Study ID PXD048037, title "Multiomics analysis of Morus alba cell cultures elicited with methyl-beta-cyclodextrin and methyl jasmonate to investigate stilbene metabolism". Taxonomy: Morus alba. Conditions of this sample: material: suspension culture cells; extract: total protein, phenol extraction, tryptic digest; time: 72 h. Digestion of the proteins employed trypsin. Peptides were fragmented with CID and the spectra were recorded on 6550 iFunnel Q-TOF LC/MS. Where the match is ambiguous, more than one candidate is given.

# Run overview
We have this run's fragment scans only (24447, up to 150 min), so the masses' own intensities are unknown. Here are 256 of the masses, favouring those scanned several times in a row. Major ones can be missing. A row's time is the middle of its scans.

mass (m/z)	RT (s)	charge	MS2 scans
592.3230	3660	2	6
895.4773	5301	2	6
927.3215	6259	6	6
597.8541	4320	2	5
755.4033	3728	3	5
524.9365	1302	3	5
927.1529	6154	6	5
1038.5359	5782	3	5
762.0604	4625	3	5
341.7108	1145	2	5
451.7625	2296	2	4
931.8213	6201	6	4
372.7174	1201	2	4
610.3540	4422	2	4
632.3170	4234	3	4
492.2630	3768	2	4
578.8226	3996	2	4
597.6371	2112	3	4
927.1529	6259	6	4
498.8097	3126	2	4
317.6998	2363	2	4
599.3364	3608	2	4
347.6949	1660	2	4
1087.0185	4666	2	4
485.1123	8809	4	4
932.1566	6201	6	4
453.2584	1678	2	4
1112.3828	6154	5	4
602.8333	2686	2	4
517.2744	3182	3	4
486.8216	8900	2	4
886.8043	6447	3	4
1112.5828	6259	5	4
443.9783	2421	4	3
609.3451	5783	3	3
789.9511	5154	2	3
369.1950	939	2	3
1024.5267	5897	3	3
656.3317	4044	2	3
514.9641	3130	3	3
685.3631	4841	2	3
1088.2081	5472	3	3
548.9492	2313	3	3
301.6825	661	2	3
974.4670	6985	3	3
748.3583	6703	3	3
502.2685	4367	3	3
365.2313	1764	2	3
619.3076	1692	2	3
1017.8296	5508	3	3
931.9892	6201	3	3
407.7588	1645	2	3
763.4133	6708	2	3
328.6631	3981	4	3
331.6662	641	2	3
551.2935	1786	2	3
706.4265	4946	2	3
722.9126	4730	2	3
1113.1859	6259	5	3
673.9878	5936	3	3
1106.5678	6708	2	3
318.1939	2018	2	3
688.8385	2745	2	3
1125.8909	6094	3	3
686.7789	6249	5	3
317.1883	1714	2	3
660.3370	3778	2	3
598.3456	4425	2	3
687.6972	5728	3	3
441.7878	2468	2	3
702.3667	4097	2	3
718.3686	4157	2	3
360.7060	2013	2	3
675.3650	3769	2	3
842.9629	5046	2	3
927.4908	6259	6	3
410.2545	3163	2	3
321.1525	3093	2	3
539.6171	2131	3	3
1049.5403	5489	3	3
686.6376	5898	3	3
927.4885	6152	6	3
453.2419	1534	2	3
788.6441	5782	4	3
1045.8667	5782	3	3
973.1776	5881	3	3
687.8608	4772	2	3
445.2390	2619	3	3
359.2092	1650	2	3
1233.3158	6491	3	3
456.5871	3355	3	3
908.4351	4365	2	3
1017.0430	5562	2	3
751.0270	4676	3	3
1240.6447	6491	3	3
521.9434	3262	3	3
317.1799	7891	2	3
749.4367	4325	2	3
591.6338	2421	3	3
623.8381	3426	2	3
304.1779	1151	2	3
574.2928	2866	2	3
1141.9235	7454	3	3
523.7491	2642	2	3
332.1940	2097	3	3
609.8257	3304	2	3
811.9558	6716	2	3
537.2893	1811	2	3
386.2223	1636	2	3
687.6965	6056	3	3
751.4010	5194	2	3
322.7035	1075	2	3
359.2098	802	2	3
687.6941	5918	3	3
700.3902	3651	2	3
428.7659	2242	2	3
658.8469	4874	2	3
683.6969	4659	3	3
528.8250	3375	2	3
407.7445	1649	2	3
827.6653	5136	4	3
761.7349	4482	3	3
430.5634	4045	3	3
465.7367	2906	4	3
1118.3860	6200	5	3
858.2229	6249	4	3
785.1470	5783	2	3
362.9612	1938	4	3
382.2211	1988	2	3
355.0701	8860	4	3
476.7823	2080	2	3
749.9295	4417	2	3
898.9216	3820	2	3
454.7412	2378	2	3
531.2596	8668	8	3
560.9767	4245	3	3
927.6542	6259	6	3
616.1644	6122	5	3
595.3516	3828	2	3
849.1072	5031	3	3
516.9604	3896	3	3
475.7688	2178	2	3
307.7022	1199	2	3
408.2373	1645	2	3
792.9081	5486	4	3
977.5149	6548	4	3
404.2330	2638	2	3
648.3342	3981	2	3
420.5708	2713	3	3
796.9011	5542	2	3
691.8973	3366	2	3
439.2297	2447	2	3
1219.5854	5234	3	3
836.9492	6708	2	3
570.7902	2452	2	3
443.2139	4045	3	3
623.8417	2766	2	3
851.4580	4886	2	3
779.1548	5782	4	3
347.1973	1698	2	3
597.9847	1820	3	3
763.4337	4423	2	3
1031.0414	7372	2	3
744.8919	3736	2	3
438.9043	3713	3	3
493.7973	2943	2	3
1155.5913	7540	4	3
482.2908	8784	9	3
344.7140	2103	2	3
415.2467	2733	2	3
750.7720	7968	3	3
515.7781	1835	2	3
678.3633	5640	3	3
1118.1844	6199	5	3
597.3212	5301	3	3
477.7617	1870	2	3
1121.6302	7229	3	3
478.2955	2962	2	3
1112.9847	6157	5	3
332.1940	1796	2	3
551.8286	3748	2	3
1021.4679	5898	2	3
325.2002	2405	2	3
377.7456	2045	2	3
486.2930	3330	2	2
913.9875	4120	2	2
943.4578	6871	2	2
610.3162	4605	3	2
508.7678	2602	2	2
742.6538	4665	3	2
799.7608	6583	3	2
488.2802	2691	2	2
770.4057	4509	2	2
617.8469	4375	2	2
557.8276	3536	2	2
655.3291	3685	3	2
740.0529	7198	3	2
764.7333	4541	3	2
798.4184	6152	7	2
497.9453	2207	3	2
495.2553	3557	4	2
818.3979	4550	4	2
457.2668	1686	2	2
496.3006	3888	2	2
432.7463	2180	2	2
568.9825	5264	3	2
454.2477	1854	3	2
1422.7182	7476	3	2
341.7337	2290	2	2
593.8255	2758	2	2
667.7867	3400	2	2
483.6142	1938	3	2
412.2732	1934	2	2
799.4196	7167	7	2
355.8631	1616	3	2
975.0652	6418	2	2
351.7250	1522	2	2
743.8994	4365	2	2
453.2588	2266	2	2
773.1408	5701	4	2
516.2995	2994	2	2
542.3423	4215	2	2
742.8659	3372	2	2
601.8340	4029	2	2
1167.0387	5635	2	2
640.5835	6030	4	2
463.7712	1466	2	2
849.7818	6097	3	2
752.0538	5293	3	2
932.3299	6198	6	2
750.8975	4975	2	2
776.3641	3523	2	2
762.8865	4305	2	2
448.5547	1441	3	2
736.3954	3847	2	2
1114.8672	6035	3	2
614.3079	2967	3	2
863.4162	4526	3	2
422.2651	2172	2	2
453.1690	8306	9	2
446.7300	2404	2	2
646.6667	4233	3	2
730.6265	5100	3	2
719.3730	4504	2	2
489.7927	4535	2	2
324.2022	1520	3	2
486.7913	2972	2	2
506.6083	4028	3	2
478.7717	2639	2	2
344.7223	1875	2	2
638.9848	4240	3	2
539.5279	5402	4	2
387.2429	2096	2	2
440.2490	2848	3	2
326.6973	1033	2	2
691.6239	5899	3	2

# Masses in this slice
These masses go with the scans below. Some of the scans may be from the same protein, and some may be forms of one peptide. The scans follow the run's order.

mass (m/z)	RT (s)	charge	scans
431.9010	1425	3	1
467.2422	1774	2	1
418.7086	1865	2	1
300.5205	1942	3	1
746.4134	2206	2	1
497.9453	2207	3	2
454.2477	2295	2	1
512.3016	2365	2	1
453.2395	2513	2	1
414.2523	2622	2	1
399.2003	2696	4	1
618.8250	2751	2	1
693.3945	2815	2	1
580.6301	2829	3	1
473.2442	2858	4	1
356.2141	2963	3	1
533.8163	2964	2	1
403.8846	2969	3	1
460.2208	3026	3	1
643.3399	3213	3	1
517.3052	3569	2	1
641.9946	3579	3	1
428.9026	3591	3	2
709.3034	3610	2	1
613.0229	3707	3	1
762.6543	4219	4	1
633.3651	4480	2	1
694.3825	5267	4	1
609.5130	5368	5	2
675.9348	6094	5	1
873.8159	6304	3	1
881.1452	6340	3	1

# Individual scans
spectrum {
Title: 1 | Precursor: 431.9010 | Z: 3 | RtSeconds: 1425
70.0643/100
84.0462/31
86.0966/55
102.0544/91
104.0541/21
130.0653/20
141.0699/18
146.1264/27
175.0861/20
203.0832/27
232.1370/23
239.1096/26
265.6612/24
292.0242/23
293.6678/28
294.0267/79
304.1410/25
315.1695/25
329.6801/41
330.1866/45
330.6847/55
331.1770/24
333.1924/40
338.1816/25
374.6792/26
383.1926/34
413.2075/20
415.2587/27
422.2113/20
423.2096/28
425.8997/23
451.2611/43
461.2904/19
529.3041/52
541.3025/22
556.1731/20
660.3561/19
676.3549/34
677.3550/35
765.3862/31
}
Plausible peptides:
1. THVLQEGPVTGR, probability 98%
From: ERBB-3 BINDING PROTEIN 1 (L484_012024, W9R290, Morus notabilis)
What each peak is:
70.0643 Imm-P
86.0966 Imm-L/I
102.0544 Imm-E
232.1370 y2
239.1096 b2
293.6678 y6++
315.1695 y3-H2O
333.1924 y3
338.1816 b3
374.6792 b7-NH3++
383.1926 b7++
413.2075 y8-H2O++
422.2113 y8++
423.2096 b8-NH3++
425.8997 p-H2O+++
451.2611 b4
529.3041 y5
765.3862 b7

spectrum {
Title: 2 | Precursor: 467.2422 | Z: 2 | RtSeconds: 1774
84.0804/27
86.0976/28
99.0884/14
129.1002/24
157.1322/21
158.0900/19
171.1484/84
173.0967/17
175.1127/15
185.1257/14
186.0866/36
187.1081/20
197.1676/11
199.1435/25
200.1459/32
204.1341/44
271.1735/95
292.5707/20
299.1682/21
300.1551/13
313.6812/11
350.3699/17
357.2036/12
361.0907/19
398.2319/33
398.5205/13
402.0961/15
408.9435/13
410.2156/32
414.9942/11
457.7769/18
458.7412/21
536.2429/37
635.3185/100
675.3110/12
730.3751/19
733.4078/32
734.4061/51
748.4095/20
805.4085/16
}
Plausible peptides:
1. GGAIVTEMR, probability 90%
From: KH domain-containing protein (L484_013579, W9QPS3, Morus notabilis)
What each peak is:
86.0976 Imm-L/I
158.0900 a3
186.0866 b3
271.1735 a4
299.1682 b4
398.2319 b5
410.2156 y7++
536.2429 y4
635.3185 y5
730.3751 y6-H2O
748.4095 y6

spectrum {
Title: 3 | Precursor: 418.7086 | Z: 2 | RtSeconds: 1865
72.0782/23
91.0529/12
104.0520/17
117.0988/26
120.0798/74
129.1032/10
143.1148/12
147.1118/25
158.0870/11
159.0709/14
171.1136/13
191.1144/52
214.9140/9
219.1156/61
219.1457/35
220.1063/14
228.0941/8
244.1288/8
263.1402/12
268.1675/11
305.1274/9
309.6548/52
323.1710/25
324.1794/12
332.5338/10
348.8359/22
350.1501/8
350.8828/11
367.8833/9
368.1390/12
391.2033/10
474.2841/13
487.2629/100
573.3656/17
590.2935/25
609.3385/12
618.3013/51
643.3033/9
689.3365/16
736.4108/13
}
Plausible peptides:
1. FAMPNTR, probability 70%
2. another sequence or form, probability 30%
From: ATP-dependent Clp protease proteolytic subunit (L484_025970, W9RI69, Morus notabilis), if the peptide is right
What each peak is:
104.0520 Imm-M
120.0798 Imm-F
191.1144 a2
219.1156 b2
309.6548 y5++
350.1501 b3
487.2629 y4
618.3013 y5
689.3365 y6

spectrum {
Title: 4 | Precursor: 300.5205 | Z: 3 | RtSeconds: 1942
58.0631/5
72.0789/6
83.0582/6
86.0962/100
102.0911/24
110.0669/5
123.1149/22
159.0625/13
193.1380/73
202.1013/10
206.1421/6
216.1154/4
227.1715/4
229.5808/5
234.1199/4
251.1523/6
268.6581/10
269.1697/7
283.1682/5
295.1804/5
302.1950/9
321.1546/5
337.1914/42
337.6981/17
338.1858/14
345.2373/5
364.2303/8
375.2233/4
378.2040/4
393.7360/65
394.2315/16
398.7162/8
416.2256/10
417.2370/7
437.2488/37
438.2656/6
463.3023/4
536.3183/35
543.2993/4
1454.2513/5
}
Plausible peptides:
1. LLHVVYR, probability 99%
From: Lactoylglutathione lyase (L484_003661, W9RWM6, Morus notabilis)
What each peak is:
72.0789 Imm-V
86.0962 Imm-L/I
227.1715 b2
268.6581 y4++
321.1546 y2-NH3
337.1914 y5++
338.1858 y2
364.2303 b3
393.7360 y6++
437.2488 y3
463.3023 b4
536.3183 y4

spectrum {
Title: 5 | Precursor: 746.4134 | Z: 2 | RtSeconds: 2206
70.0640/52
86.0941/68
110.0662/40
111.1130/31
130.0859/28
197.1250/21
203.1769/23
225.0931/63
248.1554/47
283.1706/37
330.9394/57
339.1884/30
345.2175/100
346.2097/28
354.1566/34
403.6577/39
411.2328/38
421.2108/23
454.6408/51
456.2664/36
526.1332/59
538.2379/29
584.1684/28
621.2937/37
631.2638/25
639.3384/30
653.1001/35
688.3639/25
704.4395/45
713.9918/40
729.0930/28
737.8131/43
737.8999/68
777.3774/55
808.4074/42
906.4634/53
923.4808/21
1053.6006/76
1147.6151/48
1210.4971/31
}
Plausible peptides:
1. ITSHPLQELQPTK, probability 90%
From: ERBB-3 BINDING PROTEIN 1 (L484_012024, W9R290, Morus notabilis)
What each peak is:
70.0640 Imm-P
86.0941 Imm-L/I
130.0859 y1-NH3
197.1250 b2-H2O
345.2175 y3
639.3384 y11++
737.8999 p-NH3++
906.4634 b8
1053.6006 y9
1147.6151 b10

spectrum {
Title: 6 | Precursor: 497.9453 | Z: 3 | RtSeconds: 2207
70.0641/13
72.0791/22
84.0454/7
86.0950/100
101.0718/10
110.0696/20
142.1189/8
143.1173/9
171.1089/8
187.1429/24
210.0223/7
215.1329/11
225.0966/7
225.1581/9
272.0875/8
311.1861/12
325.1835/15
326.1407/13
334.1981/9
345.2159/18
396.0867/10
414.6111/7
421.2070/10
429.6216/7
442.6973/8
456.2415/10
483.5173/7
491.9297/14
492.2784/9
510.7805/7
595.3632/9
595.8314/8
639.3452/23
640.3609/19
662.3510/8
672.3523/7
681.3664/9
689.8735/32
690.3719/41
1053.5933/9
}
The same neutral mass as scan 5, in a different charge state and at about the same time. Shared peaks include scan 5's y3, y9 and y11++.
Plausible peptides:
1. ITSHPLQELQPTK, probability 99%
From: ERBB-3 BINDING PROTEIN 1 (L484_012024, W9R290, Morus notabilis)
What each peak is:
70.0641 Imm-P
84.0454 Imm-E-H2O
86.0950 Imm-L/I
101.0718 Imm-Q
110.0696 Imm-H
187.1429 a2
225.0966 int SH
325.1835 b6++
345.2159 y3
456.2415 y4-NH3
595.8314 y10++
639.3452 y11++
681.3664 y12-NH3++
689.8735 y12++
690.3719 y12++ isotope
1053.5933 y9

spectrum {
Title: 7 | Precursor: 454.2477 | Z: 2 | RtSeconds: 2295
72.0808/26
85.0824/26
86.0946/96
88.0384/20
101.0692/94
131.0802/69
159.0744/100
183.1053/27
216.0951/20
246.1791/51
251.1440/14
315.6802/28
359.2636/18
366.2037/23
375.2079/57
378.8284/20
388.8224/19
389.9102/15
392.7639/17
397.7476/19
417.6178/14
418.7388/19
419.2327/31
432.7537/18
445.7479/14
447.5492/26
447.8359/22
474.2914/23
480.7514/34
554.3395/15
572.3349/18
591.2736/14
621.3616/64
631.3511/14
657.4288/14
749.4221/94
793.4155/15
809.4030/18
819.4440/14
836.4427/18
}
Plausible peptides:
1. ASQFDLVK, probability 99%
From: Peptidase M20 dimerisation domain-containing protein (L484_002939, W9R3V0, Morus notabilis)
What each peak is:
72.0808 Imm-V
86.0946 Imm-L/I
88.0384 Imm-D
101.0692 Imm-Q
131.0802 a2
159.0744 b2
216.0951 int SQ
246.1791 y2
359.2636 y3
366.2037 y6-H2O++
375.2079 y6++
474.2914 y4
621.3616 y5
749.4221 y6
836.4427 y7

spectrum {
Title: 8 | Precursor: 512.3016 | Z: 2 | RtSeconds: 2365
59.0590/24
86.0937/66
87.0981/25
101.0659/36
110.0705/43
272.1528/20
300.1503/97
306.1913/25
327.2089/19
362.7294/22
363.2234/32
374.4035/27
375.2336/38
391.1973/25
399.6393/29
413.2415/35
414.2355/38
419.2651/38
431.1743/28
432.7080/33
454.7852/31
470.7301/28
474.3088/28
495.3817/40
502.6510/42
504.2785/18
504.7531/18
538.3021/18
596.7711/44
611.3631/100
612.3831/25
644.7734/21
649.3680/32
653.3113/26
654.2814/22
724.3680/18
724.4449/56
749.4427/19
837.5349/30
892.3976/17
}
Plausible peptides:
1. DALIHVVTR, probability 99%
From: KH domain-containing protein (L484_013579, W9QPS3, Morus notabilis)
What each peak is:
86.0937 Imm-L/I
110.0705 Imm-H
300.1503 b3
362.7294 y6++
375.2336 y3
413.2415 b4
419.2651 y7++
454.7852 y8++
474.3088 y4
611.3631 y5
649.3680 b6
724.4449 y6
837.5349 y7

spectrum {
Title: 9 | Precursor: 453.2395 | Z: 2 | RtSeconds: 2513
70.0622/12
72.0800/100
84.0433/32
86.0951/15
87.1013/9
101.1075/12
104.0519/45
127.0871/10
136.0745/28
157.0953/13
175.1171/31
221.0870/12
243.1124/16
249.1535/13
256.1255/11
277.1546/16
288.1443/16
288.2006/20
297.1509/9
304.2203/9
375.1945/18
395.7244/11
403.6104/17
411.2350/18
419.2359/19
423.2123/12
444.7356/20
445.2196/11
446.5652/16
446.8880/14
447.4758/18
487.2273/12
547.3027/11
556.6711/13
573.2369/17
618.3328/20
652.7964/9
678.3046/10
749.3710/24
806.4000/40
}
Plausible peptides:
1. VGMAQMLR, probability 99%
From: Putative pyridoxal biosynthesis protein (L484_026191, W9R6F5, Morus notabilis)
What each peak is:
72.0800 Imm-V
84.0433 Imm-Q-NH3
86.0951 Imm-L/I
104.0519 Imm-M
157.0953 b2
175.1171 y1
288.2006 y2
375.1945 y6++
419.2359 y3
487.2273 b5
547.3027 y4
618.3328 y5
749.3710 y6
806.4000 y7

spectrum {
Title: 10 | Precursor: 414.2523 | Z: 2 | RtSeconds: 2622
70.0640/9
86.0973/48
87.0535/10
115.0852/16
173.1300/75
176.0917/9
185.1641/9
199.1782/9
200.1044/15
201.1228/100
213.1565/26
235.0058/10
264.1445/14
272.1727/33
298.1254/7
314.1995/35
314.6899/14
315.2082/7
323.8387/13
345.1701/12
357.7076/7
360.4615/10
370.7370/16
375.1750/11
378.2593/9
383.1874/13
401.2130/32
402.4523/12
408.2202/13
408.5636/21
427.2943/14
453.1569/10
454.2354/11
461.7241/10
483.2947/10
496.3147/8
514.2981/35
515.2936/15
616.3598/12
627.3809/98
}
Plausible peptides:
1. SLLLEPR, probability 98%
From: Protein ABCI7 (L484_023299, W9RZ07, Morus notabilis)
What each peak is:
70.0640 Imm-P
86.0973 Imm-L/I
173.1300 a2
201.1228 b2
272.1727 y2
314.1995 y5++
370.7370 y6++
401.2130 y3
427.2943 b4
514.2981 y4
627.3809 y5

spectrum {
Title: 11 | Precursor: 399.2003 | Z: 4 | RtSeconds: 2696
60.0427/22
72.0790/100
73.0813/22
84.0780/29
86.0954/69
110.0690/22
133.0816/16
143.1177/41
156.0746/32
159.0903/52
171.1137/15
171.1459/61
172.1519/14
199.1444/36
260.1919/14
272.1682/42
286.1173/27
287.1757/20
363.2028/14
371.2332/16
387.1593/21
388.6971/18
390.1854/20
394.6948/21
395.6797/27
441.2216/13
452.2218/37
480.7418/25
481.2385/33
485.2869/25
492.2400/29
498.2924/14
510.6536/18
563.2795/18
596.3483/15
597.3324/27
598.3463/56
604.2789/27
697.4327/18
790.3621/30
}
Plausible peptides:
1. SKFEAAGIWYEHR, probability 99%
From: Isocitrate dehydrogenase [NADP] (L484_007809, W9REQ0, Morus notabilis)
What each peak is:
86.0954 Imm-L/I
110.0690 Imm-H
159.0903 Imm-W
363.2028 b3
394.6948 p-H2O++++
395.6797 y5++
441.2216 y3
452.2218 y6++
480.7418 y7++
492.2400 b4
563.2795 b5
604.2789 y4
790.3621 y5

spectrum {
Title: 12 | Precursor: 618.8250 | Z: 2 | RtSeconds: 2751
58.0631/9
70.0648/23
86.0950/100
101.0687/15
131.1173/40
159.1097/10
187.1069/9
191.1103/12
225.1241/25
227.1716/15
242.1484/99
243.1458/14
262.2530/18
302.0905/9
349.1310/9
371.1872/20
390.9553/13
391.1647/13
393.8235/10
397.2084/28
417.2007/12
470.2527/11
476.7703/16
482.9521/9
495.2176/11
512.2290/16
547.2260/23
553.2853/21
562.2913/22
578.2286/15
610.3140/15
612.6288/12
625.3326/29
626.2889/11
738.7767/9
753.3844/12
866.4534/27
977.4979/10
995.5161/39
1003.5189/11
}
Plausible peptides:
1. LQELQIDYSK, probability 99%
From: YbaK/aminoacyl-tRNA synthetase-associated domain-containing protein (L484_020173, W9QVS0, Morus notabilis)
What each peak is:
86.0950 Imm-L/I
225.1241 b2-NH3
242.1484 b2
371.1872 b3
397.2084 y3
495.2176 y4-NH3
512.2290 y4
553.2853 y9-H2O++
562.2913 y9++
610.3140 p-NH3++
753.3844 y6
866.4534 y7
977.4979 y8-H2O
995.5161 y8
1003.5189 b8

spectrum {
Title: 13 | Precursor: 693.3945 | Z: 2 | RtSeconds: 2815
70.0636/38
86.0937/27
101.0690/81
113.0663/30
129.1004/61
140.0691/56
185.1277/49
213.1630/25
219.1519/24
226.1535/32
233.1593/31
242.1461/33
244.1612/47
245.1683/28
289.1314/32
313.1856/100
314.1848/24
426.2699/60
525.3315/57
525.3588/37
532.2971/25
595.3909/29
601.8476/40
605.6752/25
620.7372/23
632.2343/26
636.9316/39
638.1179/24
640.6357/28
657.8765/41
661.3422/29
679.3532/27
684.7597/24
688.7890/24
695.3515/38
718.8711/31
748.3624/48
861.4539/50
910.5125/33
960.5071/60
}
Plausible peptides:
1. ALQLVLSEC[+57.0215]KPK, probability 99%
From: ERBB-3 BINDING PROTEIN 1 (L484_012024, W9R290, Morus notabilis)
What each peak is:
70.0636 Imm-P
86.0937 Imm-L/I
101.0690 Imm-Q
129.1004 y1-H2O
185.1277 b2
226.1535 y2-H2O
244.1612 y2
289.1314 int C[+57.0215]K
313.1856 b3
426.2699 b4
525.3315 b5
532.2971 y4
657.8765 y11++
661.3422 y5
748.3624 y6
861.4539 y7
960.5071 y8

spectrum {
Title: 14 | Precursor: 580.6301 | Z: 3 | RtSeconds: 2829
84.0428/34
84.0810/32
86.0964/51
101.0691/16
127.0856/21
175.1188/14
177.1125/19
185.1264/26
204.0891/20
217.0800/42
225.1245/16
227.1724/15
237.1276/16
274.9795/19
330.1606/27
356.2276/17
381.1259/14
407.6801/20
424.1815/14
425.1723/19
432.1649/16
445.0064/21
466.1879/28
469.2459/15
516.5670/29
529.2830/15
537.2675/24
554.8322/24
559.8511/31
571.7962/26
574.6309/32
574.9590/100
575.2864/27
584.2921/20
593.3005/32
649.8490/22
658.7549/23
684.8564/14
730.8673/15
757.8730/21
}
Plausible peptides:
1. QPSELELQQAFHQGK, probability 90%
From: NAD(P)H dehydrogenase (quinone) (L484_004996, W9S6S3, Morus notabilis)
What each peak is:
84.0810 Imm-K-NH3
86.0964 Imm-L/I
101.0691 a1
424.1815 b4-H2O
425.1723 b4-NH3
469.2459 y4
537.2675 b5-H2O
574.6309 p-H2O+++
574.9590 p-NH3+++
584.2921 y10-H2O++
593.3005 y10++
649.8490 y11++
757.8730 y13++

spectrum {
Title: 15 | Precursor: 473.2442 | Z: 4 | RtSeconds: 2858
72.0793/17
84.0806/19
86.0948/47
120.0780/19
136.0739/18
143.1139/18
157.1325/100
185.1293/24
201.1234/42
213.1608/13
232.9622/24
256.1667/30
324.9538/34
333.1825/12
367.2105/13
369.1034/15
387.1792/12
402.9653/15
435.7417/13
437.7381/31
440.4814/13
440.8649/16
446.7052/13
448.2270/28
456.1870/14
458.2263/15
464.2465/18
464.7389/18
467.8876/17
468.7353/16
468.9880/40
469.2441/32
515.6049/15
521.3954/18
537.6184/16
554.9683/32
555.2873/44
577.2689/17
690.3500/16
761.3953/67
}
Plausible peptides:
1. HIETFYTEVVATHGSAK, probability 40%
2. another sequence or form, probability 60%
From: Pectin acetylesterase (L484_021346, W9SIN9, Morus notabilis), if the peptide is right
What each peak is:
72.0793 Imm-V
84.0806 Imm-K-NH3
86.0948 Imm-L/I
120.0780 Imm-F
136.0739 Imm-Y
201.1234 y2-NH3
387.1792 b6-H2O++
446.7052 b7++
468.7353 p-H2O++++
468.9880 p-NH3++++

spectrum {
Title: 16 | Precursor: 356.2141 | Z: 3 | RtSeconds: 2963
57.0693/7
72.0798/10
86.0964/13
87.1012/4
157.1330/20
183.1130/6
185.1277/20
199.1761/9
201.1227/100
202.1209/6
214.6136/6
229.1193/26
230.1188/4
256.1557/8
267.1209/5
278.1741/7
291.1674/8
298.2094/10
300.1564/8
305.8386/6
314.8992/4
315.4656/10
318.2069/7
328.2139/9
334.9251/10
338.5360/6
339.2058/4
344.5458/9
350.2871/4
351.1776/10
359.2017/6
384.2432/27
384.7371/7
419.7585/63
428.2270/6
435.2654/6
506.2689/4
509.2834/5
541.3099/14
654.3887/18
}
Plausible peptides:
1. DLAILIHGSK, probability 50%
2. DLALIIHGSK, probability 50%
From: Isocitrate dehydrogenase [NADP] (L484_007809, W9REQ0, Morus notabilis)
What each peak is for the first candidate:
86.0964 Imm-L/I
157.1330 int LA-CO
185.1277 int LA
201.1227 a2
214.6136 y4++
229.1193 b2
291.1674 y3
300.1564 b3
384.2432 y7++
419.7585 y8++
428.2270 y4
541.3099 y5
654.3887 y6

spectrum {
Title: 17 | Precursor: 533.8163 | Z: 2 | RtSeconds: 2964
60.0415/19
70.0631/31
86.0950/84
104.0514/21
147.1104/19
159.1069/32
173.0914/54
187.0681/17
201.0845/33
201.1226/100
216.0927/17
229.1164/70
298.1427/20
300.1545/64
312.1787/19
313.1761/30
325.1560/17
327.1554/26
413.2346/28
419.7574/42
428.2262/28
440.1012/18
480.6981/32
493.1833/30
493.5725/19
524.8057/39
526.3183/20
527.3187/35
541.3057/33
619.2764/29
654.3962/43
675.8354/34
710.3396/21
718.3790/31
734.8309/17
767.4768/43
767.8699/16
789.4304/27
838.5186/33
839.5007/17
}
Plausible peptides:
1. DLAILIHGSK, probability 50%
2. DLALIIHGSK, probability 50%
From: Isocitrate dehydrogenase [NADP] (L484_007809, W9REQ0, Morus notabilis)
What each peak is for the first candidate:
86.0950 Imm-L/I
147.1104 y1
201.1226 a2
229.1164 b2
300.1545 b3
413.2346 b4
419.7574 y8++
428.2262 y4
524.8057 p-H2O++
526.3183 b5
541.3057 y5
654.3962 y6
767.4768 y7
838.5186 y8

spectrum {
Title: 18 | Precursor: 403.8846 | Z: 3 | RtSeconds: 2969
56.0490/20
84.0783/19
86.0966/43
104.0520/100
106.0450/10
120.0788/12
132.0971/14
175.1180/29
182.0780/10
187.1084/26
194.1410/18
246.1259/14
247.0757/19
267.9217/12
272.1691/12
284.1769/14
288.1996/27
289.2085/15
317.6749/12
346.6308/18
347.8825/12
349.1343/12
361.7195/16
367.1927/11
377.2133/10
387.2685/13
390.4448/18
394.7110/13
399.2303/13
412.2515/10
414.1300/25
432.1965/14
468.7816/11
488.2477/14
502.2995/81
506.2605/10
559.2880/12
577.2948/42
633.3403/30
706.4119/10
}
Plausible peptides:
1. KFETAMDVLR, probability 99%
From: ATP synthase 24 kDa subunit (L484_005188, W9QC63, Morus notabilis)
What each peak is:
86.0966 Imm-L/I
104.0520 Imm-M
120.0788 Imm-F
175.1180 y1
194.1410 y3++
247.0757 int MD
288.1996 y2
377.2133 a3
387.2685 y3
488.2477 b4-H2O
502.2995 y4
506.2605 b4
559.2880 b5-H2O
577.2948 b5
633.3403 y5

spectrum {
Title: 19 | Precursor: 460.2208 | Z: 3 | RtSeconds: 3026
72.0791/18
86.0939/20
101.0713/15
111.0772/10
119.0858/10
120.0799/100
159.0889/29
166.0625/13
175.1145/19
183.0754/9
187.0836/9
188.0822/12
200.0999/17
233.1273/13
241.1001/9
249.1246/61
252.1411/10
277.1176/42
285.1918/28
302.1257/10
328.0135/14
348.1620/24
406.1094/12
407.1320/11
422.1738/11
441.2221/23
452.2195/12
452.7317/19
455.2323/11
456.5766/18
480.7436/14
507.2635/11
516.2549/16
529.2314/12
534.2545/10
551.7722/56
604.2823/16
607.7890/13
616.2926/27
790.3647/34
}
Compared with scan 11, this peptide measures about 215.13 Da lighter. Recurring here: scan 11's y3, y4, y5, y6++ and y7++.
Plausible peptides:
1. FEAAGIWYEHR, probability 99%
From: Isocitrate dehydrogenase [NADP] (L484_007809, W9REQ0, Morus notabilis)
What each peak is:
86.0939 Imm-L/I
120.0799 Imm-F
159.0889 Imm-W
249.1246 a2
277.1176 b2
348.1620 b3
441.2221 y3
452.2195 y6++
480.7436 y7++
516.2549 y8++
551.7722 y9++
604.2823 y4
607.7890 y10-NH3++
616.2926 y10++
790.3647 y5

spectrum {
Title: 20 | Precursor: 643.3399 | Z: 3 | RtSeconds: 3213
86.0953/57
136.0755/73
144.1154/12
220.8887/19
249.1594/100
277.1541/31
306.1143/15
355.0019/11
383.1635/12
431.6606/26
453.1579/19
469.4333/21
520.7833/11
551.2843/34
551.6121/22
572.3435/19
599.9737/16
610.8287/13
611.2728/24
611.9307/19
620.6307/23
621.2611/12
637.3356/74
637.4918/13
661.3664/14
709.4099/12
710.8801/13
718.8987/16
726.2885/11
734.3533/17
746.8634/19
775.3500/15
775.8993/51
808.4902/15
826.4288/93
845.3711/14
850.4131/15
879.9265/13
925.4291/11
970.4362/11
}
Plausible peptides: no reliable match

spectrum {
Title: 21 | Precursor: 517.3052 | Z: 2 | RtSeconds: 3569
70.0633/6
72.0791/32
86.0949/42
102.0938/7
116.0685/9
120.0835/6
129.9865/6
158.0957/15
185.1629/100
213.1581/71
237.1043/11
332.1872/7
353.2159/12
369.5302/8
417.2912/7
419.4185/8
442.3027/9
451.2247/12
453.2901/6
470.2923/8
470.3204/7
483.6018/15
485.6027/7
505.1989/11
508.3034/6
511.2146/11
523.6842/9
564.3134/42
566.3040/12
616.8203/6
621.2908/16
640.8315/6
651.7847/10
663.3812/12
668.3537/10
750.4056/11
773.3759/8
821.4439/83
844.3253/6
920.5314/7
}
Plausible peptides:
1. IVASVLFER, probability 99%
From: Large ribosomal subunit protein mL46 (L484_021487, W9SK36, Morus notabilis)
What each peak is:
72.0791 Imm-V
86.0949 Imm-L/I
120.0835 Imm-F
185.1629 a2
213.1581 b2
332.1872 y5++
353.2159 b4-H2O
451.2247 y3
470.2923 b5
508.3034 p-H2O++
564.3134 y4
663.3812 y5
750.4056 y6
821.4439 y7

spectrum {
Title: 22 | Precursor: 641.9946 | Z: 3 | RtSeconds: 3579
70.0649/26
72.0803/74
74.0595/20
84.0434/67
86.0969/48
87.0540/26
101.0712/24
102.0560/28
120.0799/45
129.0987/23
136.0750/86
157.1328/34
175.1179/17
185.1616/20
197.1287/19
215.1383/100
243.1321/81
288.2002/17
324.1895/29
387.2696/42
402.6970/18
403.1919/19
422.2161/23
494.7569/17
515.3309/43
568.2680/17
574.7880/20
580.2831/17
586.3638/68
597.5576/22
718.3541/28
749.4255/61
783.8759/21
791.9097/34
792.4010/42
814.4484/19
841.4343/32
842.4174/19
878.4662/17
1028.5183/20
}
Plausible peptides:
1. ELVFKEDGQEYAQVLR, probability 90%
From: Eukaryotic translation initiation factor 4C (L484_004042, W9RA44, Morus notabilis)
What each peak is:
72.0803 Imm-V
84.0434 Imm-E-H2O
86.0969 Imm-L/I
101.0712 Imm-Q
102.0560 a1
120.0799 Imm-F
136.0750 Imm-Y
175.1179 y1
215.1383 a2
243.1321 b2
288.2002 y2
324.1895 b3-H2O
387.2696 y3
422.2161 b7-H2O++
494.7569 y8-H2O++
515.3309 y4
586.3638 y5
718.3541 y12++
749.4255 y6
841.4343 y14++
878.4662 y7

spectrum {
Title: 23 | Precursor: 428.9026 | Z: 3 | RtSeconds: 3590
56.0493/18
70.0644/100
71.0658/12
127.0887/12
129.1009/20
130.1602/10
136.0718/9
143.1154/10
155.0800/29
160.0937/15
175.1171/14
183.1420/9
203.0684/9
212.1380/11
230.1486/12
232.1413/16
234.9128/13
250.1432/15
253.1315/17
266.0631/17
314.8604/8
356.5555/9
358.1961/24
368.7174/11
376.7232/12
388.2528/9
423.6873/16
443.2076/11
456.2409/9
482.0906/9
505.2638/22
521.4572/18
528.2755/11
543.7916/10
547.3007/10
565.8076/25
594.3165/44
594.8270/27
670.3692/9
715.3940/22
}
Plausible peptides:
1. PGWTKPIC[+57.0215]IGR, probability 98%
From: Isocitrate dehydrogenase [NADP] (L484_007809, W9REQ0, Morus notabilis)
What each peak is:
70.0644 Imm-P
127.0887 a2
155.0800 b2
175.1171 y1
212.1380 int TK-H2O
230.1486 int TK
232.1413 y2
253.1315 y4++
358.1961 y6++
505.2638 y4
565.8076 y9++
594.3165 y10++
715.3940 y6

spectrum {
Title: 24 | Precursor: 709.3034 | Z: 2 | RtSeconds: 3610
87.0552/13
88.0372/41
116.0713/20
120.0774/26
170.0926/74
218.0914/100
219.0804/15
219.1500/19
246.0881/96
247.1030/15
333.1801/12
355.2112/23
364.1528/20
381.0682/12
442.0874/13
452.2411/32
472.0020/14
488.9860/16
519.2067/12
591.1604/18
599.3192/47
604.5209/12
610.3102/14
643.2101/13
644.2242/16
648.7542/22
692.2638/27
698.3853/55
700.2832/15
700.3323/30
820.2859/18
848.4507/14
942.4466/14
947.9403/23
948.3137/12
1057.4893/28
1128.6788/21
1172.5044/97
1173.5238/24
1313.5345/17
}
Plausible peptides:
1. NMDDDEVFSFAK, probability 99%
From: pyridoxal 5'-phosphate synthase (glutamine hydrolyzing) (L484_022003, W9RXB1, Morus notabilis)
What each peak is:
87.0552 a1
120.0774 Imm-F
218.0914 a2
246.0881 b2
452.2411 y4
591.1604 b5
599.3192 y5
698.3853 y6
700.2832 p-H2O++
942.4466 y8
1057.4893 y9
1172.5044 y10

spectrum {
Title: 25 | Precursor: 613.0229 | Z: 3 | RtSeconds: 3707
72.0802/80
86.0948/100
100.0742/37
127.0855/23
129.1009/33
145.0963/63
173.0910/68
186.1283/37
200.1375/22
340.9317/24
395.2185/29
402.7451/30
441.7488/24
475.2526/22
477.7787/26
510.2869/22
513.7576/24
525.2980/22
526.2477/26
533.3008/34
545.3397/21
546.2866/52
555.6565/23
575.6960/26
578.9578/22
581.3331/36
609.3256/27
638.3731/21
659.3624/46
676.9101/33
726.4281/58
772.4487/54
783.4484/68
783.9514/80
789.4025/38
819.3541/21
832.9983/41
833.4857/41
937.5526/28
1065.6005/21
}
Plausible peptides:
1. ATVNVKPNLQIIADNVK, probability 99%
From: Protein ABCI7 (L484_023299, W9RZ07, Morus notabilis)
What each peak is:
72.0802 Imm-V
86.0948 Imm-L/I
129.1009 y1-H2O
145.0963 a2
173.0910 b2
441.7488 y8-H2O++
475.2526 y4
533.3008 b10++
546.2866 y5
555.6565 y15+++
581.3331 b11-NH3++
659.3624 y6
676.9101 y12++
726.4281 y13++
772.4487 y7
783.4484 y14++
783.9514 y14++ isotope
832.9983 y15++
937.5526 b9
1065.6005 b10

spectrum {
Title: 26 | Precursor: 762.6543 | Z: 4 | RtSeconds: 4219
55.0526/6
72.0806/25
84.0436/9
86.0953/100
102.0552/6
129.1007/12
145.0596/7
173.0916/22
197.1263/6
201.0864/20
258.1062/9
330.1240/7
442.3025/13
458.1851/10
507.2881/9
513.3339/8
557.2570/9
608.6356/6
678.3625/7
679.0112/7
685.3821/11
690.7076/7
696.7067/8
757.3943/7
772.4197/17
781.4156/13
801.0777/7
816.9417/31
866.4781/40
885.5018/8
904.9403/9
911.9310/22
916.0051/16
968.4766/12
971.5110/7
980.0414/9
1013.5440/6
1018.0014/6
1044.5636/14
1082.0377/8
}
Plausible peptides:
1. ILKDEHLPSC[+57.0215]ALNSDELVQISGDAPVVK, probability 90%
From: KH domain-containing protein (L484_013579, W9QPS3, Morus notabilis)
What each peak is:
72.0806 Imm-V
84.0436 Imm-E-H2O
86.0953 Imm-L/I
102.0552 Imm-E
129.1007 y1-H2O
145.0596 int SG
197.1263 int PV
442.3025 y4
507.2881 y10++
513.3339 y5
679.0112 b18+++
685.3821 y7
772.4197 y8
885.5018 y9
911.9310 b16++
968.4766 b17++
1013.5440 y10
1018.0014 b18++
1082.0377 b19++

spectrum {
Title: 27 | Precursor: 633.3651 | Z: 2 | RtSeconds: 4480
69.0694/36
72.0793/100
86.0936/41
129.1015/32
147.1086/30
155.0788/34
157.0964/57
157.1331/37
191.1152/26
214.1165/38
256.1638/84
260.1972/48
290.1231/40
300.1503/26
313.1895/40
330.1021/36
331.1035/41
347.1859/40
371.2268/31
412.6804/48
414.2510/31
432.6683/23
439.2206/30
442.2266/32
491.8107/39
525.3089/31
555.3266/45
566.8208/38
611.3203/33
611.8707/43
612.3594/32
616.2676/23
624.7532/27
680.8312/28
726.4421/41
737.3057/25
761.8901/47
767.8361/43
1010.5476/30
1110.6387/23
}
Plausible peptides:
1. [+43.0058]-IVEGVLSHQLK, probability 85%
2. another sequence or form, probability 15%
From: ERBB-3 BINDING PROTEIN 1 (L484_012024, W9R290, Morus notabilis)
What each peak is:
72.0793 Imm-V
86.0936 Imm-L/I
129.1015 a1
157.0964 b1
256.1638 b2
260.1972 y2
371.2268 y3-NH3
442.2266 b4
525.3089 y4
555.3266 y10++
1010.5476 y9

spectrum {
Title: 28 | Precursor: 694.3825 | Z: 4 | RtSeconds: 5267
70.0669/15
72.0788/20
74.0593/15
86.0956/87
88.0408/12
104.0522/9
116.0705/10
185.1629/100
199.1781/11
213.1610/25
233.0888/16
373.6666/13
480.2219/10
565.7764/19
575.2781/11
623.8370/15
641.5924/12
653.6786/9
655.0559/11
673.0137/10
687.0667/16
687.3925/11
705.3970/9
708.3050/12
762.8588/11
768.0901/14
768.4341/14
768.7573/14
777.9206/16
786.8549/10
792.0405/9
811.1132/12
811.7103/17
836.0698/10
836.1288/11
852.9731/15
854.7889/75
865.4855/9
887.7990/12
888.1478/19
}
Plausible peptides: no reliable match

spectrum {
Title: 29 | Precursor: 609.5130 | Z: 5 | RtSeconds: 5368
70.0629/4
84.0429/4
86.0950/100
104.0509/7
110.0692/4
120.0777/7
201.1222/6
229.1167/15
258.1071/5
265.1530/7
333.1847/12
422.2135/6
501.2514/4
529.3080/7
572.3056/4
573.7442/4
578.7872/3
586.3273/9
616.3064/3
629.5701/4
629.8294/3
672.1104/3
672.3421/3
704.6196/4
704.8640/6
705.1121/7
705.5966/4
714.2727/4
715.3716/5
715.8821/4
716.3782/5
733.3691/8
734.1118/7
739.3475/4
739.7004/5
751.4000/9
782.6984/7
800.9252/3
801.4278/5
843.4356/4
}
Against scan 1, the neutral mass is about 1749.85 Da heavier. The peaks in common include scan 1's y3, y5 and y8++.
Plausible peptides:
1. IDMGC[+57.0215]HIDGFIAIVAHTHVLQEGPVTGR, probability 90%
From: ERBB-3 BINDING PROTEIN 1 (L484_012024, W9R290, Morus notabilis)
What each peak is:
70.0629 Imm-P
84.0429 Imm-E-H2O
86.0950 Imm-L/I
104.0509 Imm-M
110.0692 Imm-H
201.1222 a2
229.1167 b2
258.1071 int QE
265.1530 y5++
333.1847 y3
422.2135 y8++
529.3080 y5
573.7442 b10++
586.3273 y6
714.2727 b6
715.3716 y7
715.8821 y13++
716.3782 y13++ isotope
751.4000 y14++
800.9252 y15++
801.4278 y15++ isotope
843.4356 y8

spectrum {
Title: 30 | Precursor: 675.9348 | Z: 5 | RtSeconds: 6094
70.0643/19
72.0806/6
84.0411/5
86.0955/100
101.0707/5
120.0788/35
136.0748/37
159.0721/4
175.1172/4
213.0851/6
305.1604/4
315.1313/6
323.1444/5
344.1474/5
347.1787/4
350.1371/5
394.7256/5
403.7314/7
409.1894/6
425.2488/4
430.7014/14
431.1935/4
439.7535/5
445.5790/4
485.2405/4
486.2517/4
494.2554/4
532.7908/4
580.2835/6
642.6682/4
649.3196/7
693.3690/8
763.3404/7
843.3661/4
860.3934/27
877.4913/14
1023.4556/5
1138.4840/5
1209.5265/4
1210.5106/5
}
Plausible peptides: not identified

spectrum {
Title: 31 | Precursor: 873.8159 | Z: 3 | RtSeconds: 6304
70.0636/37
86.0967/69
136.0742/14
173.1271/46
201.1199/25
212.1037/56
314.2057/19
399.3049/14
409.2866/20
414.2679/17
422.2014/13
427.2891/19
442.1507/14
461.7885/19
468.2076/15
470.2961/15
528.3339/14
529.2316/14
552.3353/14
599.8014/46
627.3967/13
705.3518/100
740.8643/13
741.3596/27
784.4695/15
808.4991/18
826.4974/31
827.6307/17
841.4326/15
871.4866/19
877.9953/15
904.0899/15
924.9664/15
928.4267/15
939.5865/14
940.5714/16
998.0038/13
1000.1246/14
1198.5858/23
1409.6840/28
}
Plausible peptides:
1. TVLLSIQALLSAPNPDDPLSENIAK, probability 90%
From: E2 ubiquitin-conjugating enzyme (L484_004811, W9RHZ4, Morus notabilis)
What each peak is:
70.0636 Imm-P
86.0967 Imm-L/I
173.1271 a2
201.1199 b2
212.1037 int PN
314.2057 b3
409.2866 b4-H2O
427.2891 b4
599.8014 y11++
627.3967 b6
705.3518 y13++
740.8643 y14++
808.4991 b8-H2O
826.4974 b8
871.4866 y8
939.5865 b9
1198.5858 y11
1409.6840 y13

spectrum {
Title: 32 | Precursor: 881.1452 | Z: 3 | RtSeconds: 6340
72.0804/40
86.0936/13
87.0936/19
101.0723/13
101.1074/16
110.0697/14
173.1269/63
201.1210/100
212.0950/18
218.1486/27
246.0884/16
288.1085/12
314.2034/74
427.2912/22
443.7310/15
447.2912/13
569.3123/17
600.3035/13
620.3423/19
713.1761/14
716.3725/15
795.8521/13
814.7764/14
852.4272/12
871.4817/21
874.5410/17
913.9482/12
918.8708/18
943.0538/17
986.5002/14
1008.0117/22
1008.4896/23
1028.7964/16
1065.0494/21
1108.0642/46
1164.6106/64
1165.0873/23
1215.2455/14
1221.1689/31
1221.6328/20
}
Plausible peptides:
1. TVLLSIQALLSAPNPDDPLSENIAK + a sodium ion in place of a proton (+21.982 Da) (site open), probability 40%
2. another sequence or form, probability 60%
From: E2 ubiquitin-conjugating enzyme (L484_004811, W9RHZ4, Morus notabilis), if the peptide is right
What each peak is:
72.0804 Imm-V
86.0936 Imm-L/I
101.1074 Imm-K
173.1269 a2
201.1210 b2
218.1486 y2
314.2034 b3
427.2912 b4
871.4817 y8
1008.0117 y19++
1008.4896 y9
1108.0642 y21++
1164.6106 y22++
1221.1689 y23++

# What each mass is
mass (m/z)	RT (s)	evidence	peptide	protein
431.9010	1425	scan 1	THVLQEGPVTGR	ERBB-3 BINDING PROTEIN 1 (W9R290)
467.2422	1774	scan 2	GGAIVTEMR	KH domain-containing protein (W9QPS3)
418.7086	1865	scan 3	FAMPNTR (uncertain)	ATP-dependent Clp protease proteolytic subunit (W9RI69), if the peptide is right
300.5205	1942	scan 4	LLHVVYR	Lactoylglutathione lyase (W9RWM6)
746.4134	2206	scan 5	ITSHPLQELQPTK	ERBB-3 BINDING PROTEIN 1 (W9R290)
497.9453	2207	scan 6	ITSHPLQELQPTK	ERBB-3 BINDING PROTEIN 1 (W9R290)
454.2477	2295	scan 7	ASQFDLVK	Peptidase M20 dimerisation domain-containing protein (W9R3V0)
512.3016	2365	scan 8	DALIHVVTR	KH domain-containing protein (W9QPS3)
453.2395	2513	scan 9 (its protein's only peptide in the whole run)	VGMAQMLR	Putative pyridoxal biosynthesis protein (W9R6F5) (rests on one peptide)
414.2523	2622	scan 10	SLLLEPR	Protein ABCI7 (W9RZ07)
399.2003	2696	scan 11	SKFEAAGIWYEHR	Isocitrate dehydrogenase [NADP] (W9REQ0)
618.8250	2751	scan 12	LQELQIDYSK	YbaK/aminoacyl-tRNA synthetase-associated domain-containing protein (W9QVS0)
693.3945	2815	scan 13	ALQLVLSEC[+57.0215]KPK	ERBB-3 BINDING PROTEIN 1 (W9R290)
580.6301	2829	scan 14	QPSELELQQAFHQGK	NAD(P)H dehydrogenase (quinone) (W9S6S3)
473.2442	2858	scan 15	HIETFYTEVVATHGSAK (only a guess)	Pectin acetylesterase (W9SIN9), if the peptide is right
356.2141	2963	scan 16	DLAILIHGSK (I or L uncertain)	Isocitrate dehydrogenase [NADP] (W9REQ0)
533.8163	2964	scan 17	DLAILIHGSK (I or L uncertain)	Isocitrate dehydrogenase [NADP] (W9REQ0)
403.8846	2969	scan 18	KFETAMDVLR	ATP synthase 24 kDa subunit (W9QC63)
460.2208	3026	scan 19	FEAAGIWYEHR	Isocitrate dehydrogenase [NADP] (W9REQ0)
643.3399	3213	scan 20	not assigned	-
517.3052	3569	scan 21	IVASVLFER	Large ribosomal subunit protein mL46 (W9SK36)
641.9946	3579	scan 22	ELVFKEDGQEYAQVLR	Eukaryotic translation initiation factor 4C (W9RA44)
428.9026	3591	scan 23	PGWTKPIC[+57.0215]IGR	Isocitrate dehydrogenase [NADP] (W9REQ0)
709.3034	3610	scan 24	NMDDDEVFSFAK	pyridoxal 5'-phosphate synthase (glutamine hydrolyzing) (W9RXB1)
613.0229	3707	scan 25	ATVNVKPNLQIIADNVK	Protein ABCI7 (W9RZ07)
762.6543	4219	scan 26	ILKDEHLPSC[+57.0215]ALNSDELVQISGDAPVVK	KH domain-containing protein (W9QPS3)
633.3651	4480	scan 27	[+43.0058]-IVEGVLSHQLK	ERBB-3 BINDING PROTEIN 1 (W9R290)
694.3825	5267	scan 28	not assigned	-
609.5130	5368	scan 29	IDMGC[+57.0215]HIDGFIAIVAHTHVLQEGPVTGR	ERBB-3 BINDING PROTEIN 1 (W9R290)
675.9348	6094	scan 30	not assigned	-
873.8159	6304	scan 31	TVLLSIQALLSAPNPDDPLSENIAK	E2 ubiquitin-conjugating enzyme (W9RHZ4)
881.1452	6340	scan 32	TVLLSIQALLSAPNPDDPLSENIAK plus a sodium ion in place of a proton (+21.982 Da), site not determined (only a guess)	E2 ubiquitin-conjugating enzyme (W9RHZ4), if the peptide is right

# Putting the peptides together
- Scans 1, 5, 6, 13, 27 and 29: 5 peptides of ERBB-3 BINDING PROTEIN 1 (L484_012024, W9R290, Morus notabilis). These scans cover residues 46-57, 123-150, 208-218 and 358-370 of its 424 residues.
- Scans 2, 8 and 26: 3 peptides of KH domain-containing protein (L484_013579, W9QPS3, Morus notabilis). These scans cover residues 174-201, 386-394 and 431-439 of its 667 residues.
- Scans 10 and 25: 2 peptides of Protein ABCI7 (L484_023299, W9RZ07, Morus notabilis). These scans cover residues 392-415 of its 484 residues.
- Scans 11, 16, 17, 19 and 23: 4 peptides of Isocitrate dehydrogenase [NADP] (L484_007809, W9REQ0, Morus notabilis). These scans cover residues 124-134, 238-250 and 376-385 of its 411 residues.